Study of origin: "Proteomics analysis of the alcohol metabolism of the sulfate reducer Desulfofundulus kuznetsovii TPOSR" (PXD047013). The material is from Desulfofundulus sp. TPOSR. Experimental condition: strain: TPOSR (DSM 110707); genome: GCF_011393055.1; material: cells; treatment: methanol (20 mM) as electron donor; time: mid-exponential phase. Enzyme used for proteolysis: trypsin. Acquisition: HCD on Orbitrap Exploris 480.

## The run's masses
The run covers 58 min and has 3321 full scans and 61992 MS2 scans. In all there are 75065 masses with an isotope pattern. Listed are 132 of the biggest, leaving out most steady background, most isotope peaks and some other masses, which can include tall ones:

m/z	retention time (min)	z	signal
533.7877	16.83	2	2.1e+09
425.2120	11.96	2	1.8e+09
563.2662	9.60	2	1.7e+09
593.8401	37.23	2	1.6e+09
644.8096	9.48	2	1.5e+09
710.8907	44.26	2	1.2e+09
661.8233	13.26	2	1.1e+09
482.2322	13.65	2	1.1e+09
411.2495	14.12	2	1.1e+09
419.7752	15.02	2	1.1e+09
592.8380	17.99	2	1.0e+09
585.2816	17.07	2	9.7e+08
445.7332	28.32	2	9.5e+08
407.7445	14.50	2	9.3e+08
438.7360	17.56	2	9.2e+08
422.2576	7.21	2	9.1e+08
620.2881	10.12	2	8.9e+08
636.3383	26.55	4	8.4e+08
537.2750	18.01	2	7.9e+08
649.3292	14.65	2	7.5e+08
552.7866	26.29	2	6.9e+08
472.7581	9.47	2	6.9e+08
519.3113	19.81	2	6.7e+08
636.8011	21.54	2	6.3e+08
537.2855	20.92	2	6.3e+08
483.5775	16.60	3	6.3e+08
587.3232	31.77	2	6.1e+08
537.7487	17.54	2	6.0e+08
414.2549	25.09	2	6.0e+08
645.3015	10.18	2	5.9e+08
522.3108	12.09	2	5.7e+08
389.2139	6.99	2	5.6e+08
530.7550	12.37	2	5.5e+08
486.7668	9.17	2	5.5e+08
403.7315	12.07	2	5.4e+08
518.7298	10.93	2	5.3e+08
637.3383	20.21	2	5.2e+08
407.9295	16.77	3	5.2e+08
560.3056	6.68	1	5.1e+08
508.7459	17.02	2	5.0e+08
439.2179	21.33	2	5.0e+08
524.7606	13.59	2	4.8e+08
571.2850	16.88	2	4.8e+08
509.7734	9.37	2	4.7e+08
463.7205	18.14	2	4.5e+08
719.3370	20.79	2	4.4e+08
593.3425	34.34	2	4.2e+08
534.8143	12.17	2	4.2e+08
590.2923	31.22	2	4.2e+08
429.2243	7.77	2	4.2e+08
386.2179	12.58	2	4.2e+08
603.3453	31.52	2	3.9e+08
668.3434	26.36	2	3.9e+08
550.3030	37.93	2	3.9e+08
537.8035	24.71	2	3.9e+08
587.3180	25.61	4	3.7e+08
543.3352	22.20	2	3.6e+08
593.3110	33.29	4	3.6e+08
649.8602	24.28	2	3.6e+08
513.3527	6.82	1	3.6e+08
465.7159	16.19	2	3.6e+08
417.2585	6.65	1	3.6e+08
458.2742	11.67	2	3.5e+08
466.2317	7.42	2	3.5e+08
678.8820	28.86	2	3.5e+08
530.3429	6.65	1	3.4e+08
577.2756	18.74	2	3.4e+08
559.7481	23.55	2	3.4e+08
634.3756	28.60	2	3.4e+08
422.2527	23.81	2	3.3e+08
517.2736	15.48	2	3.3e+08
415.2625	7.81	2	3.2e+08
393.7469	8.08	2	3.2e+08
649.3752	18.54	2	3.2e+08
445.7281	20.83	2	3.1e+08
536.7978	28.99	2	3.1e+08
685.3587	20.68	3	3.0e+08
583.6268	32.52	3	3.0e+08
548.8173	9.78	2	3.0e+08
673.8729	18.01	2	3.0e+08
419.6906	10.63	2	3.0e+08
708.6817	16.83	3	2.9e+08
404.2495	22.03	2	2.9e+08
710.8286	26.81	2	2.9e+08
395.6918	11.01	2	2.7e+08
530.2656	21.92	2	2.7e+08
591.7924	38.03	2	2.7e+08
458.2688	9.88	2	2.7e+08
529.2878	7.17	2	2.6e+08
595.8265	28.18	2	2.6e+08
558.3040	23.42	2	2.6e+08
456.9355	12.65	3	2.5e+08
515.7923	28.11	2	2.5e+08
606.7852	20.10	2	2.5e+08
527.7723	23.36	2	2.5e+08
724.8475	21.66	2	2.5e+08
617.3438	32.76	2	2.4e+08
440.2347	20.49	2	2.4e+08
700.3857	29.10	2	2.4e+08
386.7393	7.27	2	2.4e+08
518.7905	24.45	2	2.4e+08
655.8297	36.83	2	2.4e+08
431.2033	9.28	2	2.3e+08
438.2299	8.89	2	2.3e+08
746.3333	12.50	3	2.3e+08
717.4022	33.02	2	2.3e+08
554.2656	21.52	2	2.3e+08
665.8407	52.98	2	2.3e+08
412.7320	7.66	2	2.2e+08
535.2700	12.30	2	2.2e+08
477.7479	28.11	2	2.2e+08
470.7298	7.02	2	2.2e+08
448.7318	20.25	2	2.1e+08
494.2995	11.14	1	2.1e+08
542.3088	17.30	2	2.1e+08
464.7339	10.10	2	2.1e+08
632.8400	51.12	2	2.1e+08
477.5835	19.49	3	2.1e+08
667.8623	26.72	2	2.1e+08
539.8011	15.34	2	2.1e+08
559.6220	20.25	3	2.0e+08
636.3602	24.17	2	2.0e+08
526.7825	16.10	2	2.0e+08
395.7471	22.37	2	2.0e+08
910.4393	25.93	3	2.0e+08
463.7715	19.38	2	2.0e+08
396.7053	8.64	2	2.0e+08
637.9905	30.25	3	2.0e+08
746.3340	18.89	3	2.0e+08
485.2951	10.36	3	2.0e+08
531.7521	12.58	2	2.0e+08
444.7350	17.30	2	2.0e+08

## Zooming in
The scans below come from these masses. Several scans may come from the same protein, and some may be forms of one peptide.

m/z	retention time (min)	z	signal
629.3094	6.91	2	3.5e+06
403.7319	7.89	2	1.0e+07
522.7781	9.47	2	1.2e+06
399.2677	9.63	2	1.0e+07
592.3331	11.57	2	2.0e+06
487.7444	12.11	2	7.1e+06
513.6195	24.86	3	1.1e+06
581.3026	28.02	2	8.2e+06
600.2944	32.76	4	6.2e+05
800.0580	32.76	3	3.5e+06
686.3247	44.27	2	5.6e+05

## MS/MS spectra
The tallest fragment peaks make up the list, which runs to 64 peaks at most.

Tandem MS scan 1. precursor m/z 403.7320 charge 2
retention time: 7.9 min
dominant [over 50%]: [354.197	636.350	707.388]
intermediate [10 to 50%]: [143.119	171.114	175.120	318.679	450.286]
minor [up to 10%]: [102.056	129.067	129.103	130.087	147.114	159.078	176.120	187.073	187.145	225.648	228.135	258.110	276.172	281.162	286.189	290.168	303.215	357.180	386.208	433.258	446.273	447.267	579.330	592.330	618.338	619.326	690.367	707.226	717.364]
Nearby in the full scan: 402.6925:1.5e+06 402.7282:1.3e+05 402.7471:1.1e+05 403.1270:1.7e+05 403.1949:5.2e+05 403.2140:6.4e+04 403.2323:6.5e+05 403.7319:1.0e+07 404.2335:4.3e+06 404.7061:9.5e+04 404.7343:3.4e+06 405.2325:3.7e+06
Fragment assignments: [(175.120, "y(1) +R"), (303.215, "y(2) +K"), (450.286, "y(3) +F"), (579.330, "y(4) +E"), (290.168, "y(4)++"), (636.350, "y(5) +G"), (318.679, "y(5)++"), (707.388, "y(6) +A"), (354.197, "y(6)++"), (171.114, "b(2) +VA"), (228.135, "b(3) +G"), (357.180, "b(4) +E"), (286.189, "y(2)-NH3"), (433.258, "y(3)-NH3"), (281.162, "y(4)-H2O++"), (618.338, "y(5)-H2O"), (619.326, "y(5)-NH3"), (690.367, "y(6)-NH3"), (143.119, "a(2)"), (129.067, "internal-AG"), (159.078, "internal-GE-CO"), (187.073, "internal-GE"), (258.110, "internal-AGE"), (276.172, "internal-FK"), (102.056, "Imm-E")]
Sequences that fit:
  VAGEFKR (confidence 0.99)
From: Phenylacetate-coenzyme A ligase (SAMN02745219_00225, A0A1M6APC6, Desulfofundulus thermosubterraneus)

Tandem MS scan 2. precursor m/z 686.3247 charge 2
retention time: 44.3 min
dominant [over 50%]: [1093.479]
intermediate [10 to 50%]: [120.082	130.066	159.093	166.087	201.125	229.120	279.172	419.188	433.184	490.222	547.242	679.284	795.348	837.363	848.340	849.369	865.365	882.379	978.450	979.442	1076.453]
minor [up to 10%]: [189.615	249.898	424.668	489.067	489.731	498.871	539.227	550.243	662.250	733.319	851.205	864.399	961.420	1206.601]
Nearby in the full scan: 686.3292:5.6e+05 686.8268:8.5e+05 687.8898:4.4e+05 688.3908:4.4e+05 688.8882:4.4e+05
Fragment assignments: [(166.087, "y(1) +F"), (279.172, "y(2) +L"), (550.243, "b(5)"), (679.284, "b(6) +E"), (865.365, "b(7) +W"), (433.184, "b(7)++"), (978.450, "b(8) +L"), (489.731, "b(8)++"), (1093.479, "b(9) +D"), (547.242, "b(9)++"), (848.340, "b(7)-NH3"), (424.668, "b(7)-NH3++"), (961.420, "b(8)-NH3"), (1076.453, "b(9)-NH3"), (201.125, "internal-LD-CO"), (229.120, "internal-LD"), (120.082, "Imm-F"), (159.093, "Imm-W")]
Sequences that fit:
  NPSHNEWLDLF (confidence 0.99)
From: DUF262 domain-containing protein (SAMN02745219_00395, A0A1M6BD35, Desulfofundulus thermosubterraneus)

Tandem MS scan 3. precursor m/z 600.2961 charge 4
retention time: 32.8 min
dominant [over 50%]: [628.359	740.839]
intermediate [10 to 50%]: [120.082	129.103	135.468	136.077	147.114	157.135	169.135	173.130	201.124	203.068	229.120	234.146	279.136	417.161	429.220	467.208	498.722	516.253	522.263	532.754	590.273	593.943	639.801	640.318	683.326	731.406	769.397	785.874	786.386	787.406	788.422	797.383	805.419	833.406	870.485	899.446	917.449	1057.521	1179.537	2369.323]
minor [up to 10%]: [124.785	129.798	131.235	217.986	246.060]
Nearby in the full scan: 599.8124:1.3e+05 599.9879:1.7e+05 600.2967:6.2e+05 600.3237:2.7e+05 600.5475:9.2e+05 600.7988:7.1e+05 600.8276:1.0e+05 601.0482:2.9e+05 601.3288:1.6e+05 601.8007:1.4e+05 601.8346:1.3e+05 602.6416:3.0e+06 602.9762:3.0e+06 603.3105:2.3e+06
Fragment assignments: [(147.114, "y(1) +K"), (234.146, "y(2) +S"), (917.449, "y(7)"), (532.754, "y(8)++ +F"), (1179.537, "y(9) +D"), (590.273, "y(9)++"), (639.801, "y(10)++ +V"), (683.326, "y(11)++ +S"), (740.839, "y(12)++ +D"), (797.383, "y(13)++ +I"), (805.419, "b(7)"), (129.103, "y(1)-H2O"), (899.446, "y(7)-H2O"), (516.253, "b(4)-H2O"), (787.406, "b(7)-H2O"), (173.130, "internal-LS-CO"), (201.124, "internal-LS"), (203.068, "internal-DS"), (229.120, "internal-ID"), (120.082, "Imm-F"), (136.077, "Imm-Y")]
Sequences that fit:
  EKEFLSAIDSVDFYDKNYSK (confidence 0.90)
From: DUF262 domain-containing protein (SAMN02745219_00395, A0A1M6BD35, Desulfofundulus thermosubterraneus)

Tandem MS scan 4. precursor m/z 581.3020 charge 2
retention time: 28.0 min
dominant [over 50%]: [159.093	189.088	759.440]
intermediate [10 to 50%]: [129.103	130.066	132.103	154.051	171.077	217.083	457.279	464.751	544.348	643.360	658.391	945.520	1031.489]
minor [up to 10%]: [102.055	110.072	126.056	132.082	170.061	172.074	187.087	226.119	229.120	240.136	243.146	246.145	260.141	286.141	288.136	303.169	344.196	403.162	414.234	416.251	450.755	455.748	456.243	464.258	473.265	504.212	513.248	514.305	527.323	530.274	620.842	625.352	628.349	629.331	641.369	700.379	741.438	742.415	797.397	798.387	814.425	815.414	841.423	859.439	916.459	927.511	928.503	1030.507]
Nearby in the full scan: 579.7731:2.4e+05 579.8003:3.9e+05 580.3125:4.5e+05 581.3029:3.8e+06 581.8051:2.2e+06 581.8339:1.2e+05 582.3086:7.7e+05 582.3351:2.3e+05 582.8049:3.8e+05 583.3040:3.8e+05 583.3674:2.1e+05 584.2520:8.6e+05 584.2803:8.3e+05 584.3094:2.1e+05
Fragment assignments: [(132.103, "y(1) +L"), (246.145, "y(2) +N"), (303.169, "y(3) +G"), (416.251, "y(4) +I"), (544.348, "y(5) +K"), (658.391, "y(6) +N"), (759.440, "y(7) +T"), (945.520, "y(8) +W"), (473.265, "y(8)++"), (217.083, "b(2) +SE"), (403.162, "b(3) +W"), (504.212, "b(4) +T"), (859.439, "b(7) +NKI"), (916.459, "b(8) +G"), (1030.507, "b(9) +N"), (229.120, "y(2)-NH3"), (286.141, "y(3)-NH3"), (527.323, "y(5)-NH3"), (641.369, "y(6)-NH3"), (742.415, "y(7)-NH3"), (927.511, "y(8)-H2O"), (928.503, "y(8)-NH3"), (464.258, "y(8)-H2O++"), (464.751, "y(8)-NH3++"), (841.423, "b(7)-H2O"), (189.088, "a(2)"), (172.074, "internal-GN"), (243.146, "internal-NK"), (260.141, "internal-WT-CO"), (288.136, "internal-WT"), (344.196, "internal-TNK"), (457.279, "internal-TNKI"), (530.274, "internal-WTNK"), (102.055, "Imm-E"), (159.093, "Imm-W")]
Sequences that fit:
  SEWTNKIGNL (confidence 0.99)
From: DUF262 domain-containing protein (SAMN02745219_00395, A0A1M6BD35, Desulfofundulus thermosubterraneus)

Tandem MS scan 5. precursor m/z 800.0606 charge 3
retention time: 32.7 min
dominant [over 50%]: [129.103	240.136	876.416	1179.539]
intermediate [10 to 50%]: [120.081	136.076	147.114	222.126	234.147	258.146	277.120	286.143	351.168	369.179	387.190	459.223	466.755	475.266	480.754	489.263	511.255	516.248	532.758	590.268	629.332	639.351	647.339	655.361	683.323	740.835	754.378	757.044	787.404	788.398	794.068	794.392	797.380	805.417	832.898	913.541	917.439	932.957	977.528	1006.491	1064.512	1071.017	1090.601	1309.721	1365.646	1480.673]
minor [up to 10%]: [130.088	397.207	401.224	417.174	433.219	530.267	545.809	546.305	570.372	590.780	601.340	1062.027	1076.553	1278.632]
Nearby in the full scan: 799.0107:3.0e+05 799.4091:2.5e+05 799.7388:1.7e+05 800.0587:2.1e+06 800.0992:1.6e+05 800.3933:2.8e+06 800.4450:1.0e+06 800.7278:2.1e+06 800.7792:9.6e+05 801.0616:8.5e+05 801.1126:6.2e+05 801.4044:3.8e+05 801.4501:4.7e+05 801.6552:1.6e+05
Same neutral mass as scan 3, in a different charge state and at about the same time. The peaks in common include that scan's y(2), y(7), y(8)++, y(9), y(9)++, y(11)++, y(12)++ and y(13)++.
Fragment assignments: [(147.114, "y(1) +K"), (234.147, "y(2) +S"), (397.207, "y(3) +Y"), (511.255, "y(4) +N"), (639.351, "y(5) +K"), (754.378, "y(6) +D"), (917.439, "y(7) +Y"), (459.223, "y(7)++"), (1064.512, "y(8) +F"), (532.758, "y(8)++"), (1179.539, "y(9) +D"), (590.268, "y(9)++"), (1365.646, "y(11) +SV"), (683.323, "y(11)++"), (1480.673, "y(12) +D"), (740.835, "y(12)++"), (797.380, "y(13)++ +I"), (832.898, "y(14)++ +A"), (876.416, "y(15)++ +S"), (932.957, "y(16)++ +L"), (1006.491, "y(17)++ +F"), (1071.017, "y(18)++ +E"), (757.044, "y(19)+++ +K"), (258.146, "b(2) +EK"), (387.190, "b(3) +E"), (647.339, "b(5) +FL"), (805.417, "b(7) +SA"), (129.103, "y(1)-H2O"), (130.088, "y(1)-NH3"), (240.136, "b(2)-H2O"), (369.179, "b(3)-H2O"), (516.248, "b(4)-H2O"), (629.332, "b(5)-H2O"), (787.404, "b(7)-H2O"), (794.392, "p-NH3+++"), (277.120, "internal-EF"), (120.081, "Imm-F"), (136.076, "Imm-Y")]
Sequences that fit:
  EKEFLSAIDSVDFYDKNYSK (confidence 0.99)
From: DUF262 domain-containing protein (SAMN02745219_00395, A0A1M6BD35, Desulfofundulus thermosubterraneus)

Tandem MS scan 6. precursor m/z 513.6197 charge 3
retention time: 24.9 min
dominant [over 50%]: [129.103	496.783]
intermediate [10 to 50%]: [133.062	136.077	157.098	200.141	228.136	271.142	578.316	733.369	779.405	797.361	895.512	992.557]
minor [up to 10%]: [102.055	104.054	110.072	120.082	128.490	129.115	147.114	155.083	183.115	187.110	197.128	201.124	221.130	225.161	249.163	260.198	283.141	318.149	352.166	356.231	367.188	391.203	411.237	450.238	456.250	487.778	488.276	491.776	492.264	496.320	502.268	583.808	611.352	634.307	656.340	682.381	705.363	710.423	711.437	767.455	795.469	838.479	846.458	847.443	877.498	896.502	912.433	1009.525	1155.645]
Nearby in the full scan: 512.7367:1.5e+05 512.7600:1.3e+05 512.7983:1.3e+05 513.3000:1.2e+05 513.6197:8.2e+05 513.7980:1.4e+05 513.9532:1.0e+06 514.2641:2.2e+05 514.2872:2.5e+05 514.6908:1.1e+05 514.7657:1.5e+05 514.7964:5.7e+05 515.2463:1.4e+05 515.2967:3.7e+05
Fragment assignments: [(147.114, "y(1) +K"), (260.198, "y(2) +L"), (496.320, "y(4) +HV"), (611.352, "y(5) +D"), (710.423, "y(6) +V"), (838.479, "y(7) +Q"), (895.512, "y(8) +G"), (992.557, "y(9) +P"), (496.783, "y(9)++"), (578.316, "y(10)++ +Y"), (157.098, "b(2) +GV"), (271.142, "b(3) +N"), (411.237, "y(7)-NH3++"), (877.498, "y(8)-H2O"), (487.778, "y(9)-H2O++"), (488.276, "y(9)-NH3++"), (129.103, "a(2)"), (155.083, "internal-PG"), (200.141, "internal-NI-CO"), (228.136, "internal-NI"), (283.141, "internal-PGQ"), (318.149, "internal-YPG"), (352.166, "internal-VDH"), (110.072, "Imm-H"), (136.077, "Imm-Y")]
Sequences that fit:
  GVNIYPGQVDHVLK (confidence 0.99)
From: Phenylacetate-coenzyme A ligase (SAMN02745219_00225, A0A1M6APC6, Desulfofundulus thermosubterraneus)

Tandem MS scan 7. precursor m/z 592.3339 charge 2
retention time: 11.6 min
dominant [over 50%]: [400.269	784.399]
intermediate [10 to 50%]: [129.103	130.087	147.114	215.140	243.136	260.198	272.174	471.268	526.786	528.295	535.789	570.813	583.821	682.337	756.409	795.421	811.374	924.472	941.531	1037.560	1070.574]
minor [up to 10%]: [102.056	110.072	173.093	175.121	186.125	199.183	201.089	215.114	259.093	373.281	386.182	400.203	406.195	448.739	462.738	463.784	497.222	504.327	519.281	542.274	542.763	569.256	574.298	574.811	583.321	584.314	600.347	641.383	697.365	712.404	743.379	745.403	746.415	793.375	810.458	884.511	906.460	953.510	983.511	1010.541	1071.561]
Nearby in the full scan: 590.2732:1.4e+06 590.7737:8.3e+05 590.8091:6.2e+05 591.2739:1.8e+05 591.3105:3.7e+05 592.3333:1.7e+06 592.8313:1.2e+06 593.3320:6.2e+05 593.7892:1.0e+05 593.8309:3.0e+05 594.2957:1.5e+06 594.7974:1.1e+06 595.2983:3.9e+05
Fragment assignments: [(147.114, "y(1) +K"), (260.198, "y(2) +I"), (373.281, "y(3) +L"), (504.327, "y(4) +M"), (641.383, "y(5) +H"), (756.409, "y(6) +D"), (884.511, "y(7) +K"), (941.531, "y(8) +G"), (471.268, "y(8)++"), (1070.574, "y(9) +E"), (535.789, "y(9)++"), (243.136, "b(2) +IE"), (811.374, "b(7)"), (406.195, "b(7)++"), (924.472, "b(8) +L"), (462.738, "b(8)++"), (1037.560, "b(9) +I"), (519.281, "b(9)++"), (129.103, "y(1)-H2O"), (130.087, "y(1)-NH3"), (526.786, "y(9)-H2O++"), (793.375, "b(7)-H2O"), (906.460, "b(8)-H2O"), (215.140, "a(2)"), (583.321, "p-H2O++"), (583.821, "p-NH3++"), (186.125, "internal-GK"), (497.222, "internal-DHML"), (102.056, "Imm-E"), (110.072, "Imm-H")]
Sequences that fit:
  IEGKDHMLIK (confidence 0.99)
From: Phenylacetate-coenzyme A ligase (SAMN02745219_00225, A0A1M6APC6, Desulfofundulus thermosubterraneus)

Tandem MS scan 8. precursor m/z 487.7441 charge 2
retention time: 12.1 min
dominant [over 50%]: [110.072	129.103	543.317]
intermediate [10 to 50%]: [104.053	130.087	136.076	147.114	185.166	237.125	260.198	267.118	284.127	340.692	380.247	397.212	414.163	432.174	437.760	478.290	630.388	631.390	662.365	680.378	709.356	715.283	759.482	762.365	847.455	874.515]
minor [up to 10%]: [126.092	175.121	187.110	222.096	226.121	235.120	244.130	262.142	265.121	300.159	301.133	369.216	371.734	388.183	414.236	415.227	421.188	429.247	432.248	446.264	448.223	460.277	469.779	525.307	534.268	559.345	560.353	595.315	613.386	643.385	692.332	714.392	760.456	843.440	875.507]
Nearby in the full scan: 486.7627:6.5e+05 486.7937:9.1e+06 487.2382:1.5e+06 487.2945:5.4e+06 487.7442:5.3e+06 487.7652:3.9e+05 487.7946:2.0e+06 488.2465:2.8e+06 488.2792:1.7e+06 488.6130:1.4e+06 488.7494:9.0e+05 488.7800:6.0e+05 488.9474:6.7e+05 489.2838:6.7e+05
Fragment assignments: [(147.114, "y(1) +K"), (260.198, "y(2) +I"), (446.264, "y(4) +GE"), (543.317, "y(5) +P"), (680.378, "y(6) +H"), (340.692, "y(6)++"), (843.440, "y(7) +Y"), (432.174, "b(3) +MYH"), (129.103, "y(1)-H2O"), (130.087, "y(1)-NH3"), (525.307, "y(5)-H2O"), (662.365, "y(6)-H2O"), (414.163, "b(3)-H2O"), (267.118, "a(2)"), (235.120, "internal-HP"), (284.127, "internal-PGE"), (300.159, "internal-GEI"), (301.133, "internal-YH"), (397.212, "internal-PGEI"), (421.188, "internal-HPGE"), (104.053, "Imm-M"), (110.072, "Imm-H"), (136.076, "Imm-Y")]
Sequences that fit:
  MYHPGEIK (confidence 0.99)
From: Uncharacterized protein (GFC01_03015, A0A6N7INS3, Desulfofundulus thermobenzoicus)

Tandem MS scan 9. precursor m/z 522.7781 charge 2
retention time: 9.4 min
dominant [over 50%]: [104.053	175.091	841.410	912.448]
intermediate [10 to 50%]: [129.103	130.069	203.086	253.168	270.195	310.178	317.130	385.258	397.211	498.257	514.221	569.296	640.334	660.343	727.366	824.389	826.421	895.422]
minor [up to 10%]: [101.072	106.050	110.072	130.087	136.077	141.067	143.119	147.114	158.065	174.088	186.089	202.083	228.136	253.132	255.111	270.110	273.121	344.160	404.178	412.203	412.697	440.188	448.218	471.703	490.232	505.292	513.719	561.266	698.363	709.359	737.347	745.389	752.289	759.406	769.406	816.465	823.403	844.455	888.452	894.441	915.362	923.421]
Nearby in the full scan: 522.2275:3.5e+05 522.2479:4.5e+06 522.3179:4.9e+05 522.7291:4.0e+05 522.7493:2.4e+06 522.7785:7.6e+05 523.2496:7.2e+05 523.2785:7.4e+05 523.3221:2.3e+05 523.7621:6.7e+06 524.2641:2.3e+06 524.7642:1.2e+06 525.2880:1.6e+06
Fragment assignments: [(106.050, "y(1) +S"), (660.343, "y(6)"), (759.406, "y(7) +V"), (698.363, "b(6)"), (826.421, "b(7) +Q"), (101.072, "Imm-Q")]
Sequences that fit:
  ERVQNAQIS (confidence 0.55)
  something else (confidence 0.45)
From: DUF262 domain-containing protein (SAMN02745219_00395, A0A1M6BD35, Desulfofundulus thermosubterraneus), if the peptide is right

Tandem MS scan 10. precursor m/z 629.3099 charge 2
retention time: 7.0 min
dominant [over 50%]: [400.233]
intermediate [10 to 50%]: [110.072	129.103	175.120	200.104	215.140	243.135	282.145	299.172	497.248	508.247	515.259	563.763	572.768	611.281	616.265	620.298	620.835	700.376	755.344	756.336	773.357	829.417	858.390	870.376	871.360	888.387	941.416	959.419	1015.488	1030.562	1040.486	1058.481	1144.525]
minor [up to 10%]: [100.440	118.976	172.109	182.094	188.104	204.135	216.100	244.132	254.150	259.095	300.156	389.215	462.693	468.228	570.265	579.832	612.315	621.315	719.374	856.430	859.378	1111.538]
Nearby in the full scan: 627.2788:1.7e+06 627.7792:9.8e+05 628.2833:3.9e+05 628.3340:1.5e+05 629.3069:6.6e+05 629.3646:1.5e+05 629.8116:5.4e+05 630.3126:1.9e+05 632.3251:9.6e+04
Fragment assignments: [(175.120, "y(1) +R"), (400.233, "y(3) +PQ"), (515.259, "y(4) +D"), (700.376, "y(6) +GK"), (829.417, "y(7) +E"), (1015.488, "y(9) +GE"), (508.247, "y(9)++"), (1144.525, "y(10) +E"), (572.768, "y(10)++"), (243.135, "b(2) +IE"), (300.156, "b(3) +G"), (858.390, "b(8)"), (497.248, "y(4)-H2O"), (563.763, "y(10)-H2O++"), (282.145, "b(3)-H2O"), (215.140, "a(2)"), (620.298, "p-H2O++"), (244.132, "internal-KD"), (259.095, "internal-EE")]
Sequences that fit:
  IEGEEGKDPQR (confidence 0.99)
From: Phenylacetate-coenzyme A ligase (SAMN02745219_00225, A0A1M6APC6, Desulfofundulus thermosubterraneus)

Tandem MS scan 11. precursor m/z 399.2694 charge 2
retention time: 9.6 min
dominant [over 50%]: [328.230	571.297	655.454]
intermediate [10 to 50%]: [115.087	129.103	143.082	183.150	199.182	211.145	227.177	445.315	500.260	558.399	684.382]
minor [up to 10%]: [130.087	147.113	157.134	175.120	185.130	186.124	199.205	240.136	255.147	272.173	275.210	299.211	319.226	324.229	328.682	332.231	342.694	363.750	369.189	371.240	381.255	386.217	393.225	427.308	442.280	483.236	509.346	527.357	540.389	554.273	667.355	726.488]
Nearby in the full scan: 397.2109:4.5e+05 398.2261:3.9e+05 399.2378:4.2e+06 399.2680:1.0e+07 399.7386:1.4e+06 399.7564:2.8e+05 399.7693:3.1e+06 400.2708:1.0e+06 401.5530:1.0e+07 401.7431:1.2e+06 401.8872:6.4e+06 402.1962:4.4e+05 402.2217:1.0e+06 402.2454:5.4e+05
Fragment assignments: [(147.113, "y(1) +K"), (275.210, "y(2) +K"), (332.231, "y(3) +G"), (445.315, "y(4) +L"), (558.399, "y(5) +L"), (655.454, "y(6) +P"), (328.230, "y(6)++"), (726.488, "y(7) +A"), (363.750, "y(7)++"), (143.082, "b(2) +AA"), (240.136, "b(3) +P"), (129.103, "y(1)-H2O"), (130.087, "y(1)-NH3"), (427.308, "y(4)-H2O"), (115.087, "a(2)"), (183.150, "internal-PL-CO"), (186.124, "internal-GK"), (211.145, "internal-PL"), (299.211, "internal-LGK"), (324.229, "internal-PLL"), (381.255, "internal-PLLG"), (509.346, "internal-PLLGK")]
Sequences that fit:
  AAPLLGKK (confidence 0.99)
From: DUF262 domain-containing protein (SAMN02745219_00395, A0A1M6BD35, Desulfofundulus thermosubterraneus)
Probably mixed in: LLANNPR, 2+, precursor 399.24. Ions: y(1) 175.120, b(2) 227.177, y(2) 272.173, y(3) 386.217, y(4) 500.260, y(5) 571.297, y(6) 684.382

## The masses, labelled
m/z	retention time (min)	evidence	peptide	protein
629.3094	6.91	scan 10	IEGEEGKDPQR	Phenylacetate-coenzyme A ligase (A0A1M6APC6)
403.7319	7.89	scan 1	VAGEFKR	Phenylacetate-coenzyme A ligase (A0A1M6APC6)
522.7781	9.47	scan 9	ERVQNAQIS (uncertain)	DUF262 domain-containing protein (A0A1M6BD35), if the peptide is right
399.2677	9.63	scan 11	AAPLLGKK	DUF262 domain-containing protein (A0A1M6BD35)
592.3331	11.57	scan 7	IEGKDHMLIK	Phenylacetate-coenzyme A ligase (A0A1M6APC6)
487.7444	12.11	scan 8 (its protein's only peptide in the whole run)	MYHPGEIK	Uncharacterized protein (A0A6N7INS3) (rests on one peptide)
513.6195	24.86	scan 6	GVNIYPGQVDHVLK	Phenylacetate-coenzyme A ligase (A0A1M6APC6)
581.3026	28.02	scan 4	SEWTNKIGNL	DUF262 domain-containing protein (A0A1M6BD35)
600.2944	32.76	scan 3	EKEFLSAIDSVDFYDKNYSK	DUF262 domain-containing protein (A0A1M6BD35)
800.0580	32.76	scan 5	EKEFLSAIDSVDFYDKNYSK	DUF262 domain-containing protein (A0A1M6BD35)
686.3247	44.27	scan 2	NPSHNEWLDLF	DUF262 domain-containing protein (A0A1M6BD35)

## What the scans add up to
- Scans 1, 6, 7 and 10: 4 peptides of Phenylacetate-coenzyme A ligase (SAMN02745219_00225, A0A1M6APC6, Desulfofundulus thermosubterraneus). These scans cover residues 336-349 and 365-392 of its 428 residues.
- Scans 2, 3, 4, 5 and 11: 4 peptides of DUF262 domain-containing protein (SAMN02745219_00395, A0A1M6BD35, Desulfofundulus thermosubterraneus). These scans cover residues 117-124, 423-442, 475-485 and 491-500 of its 564 residues. Scan 9 may belong here too.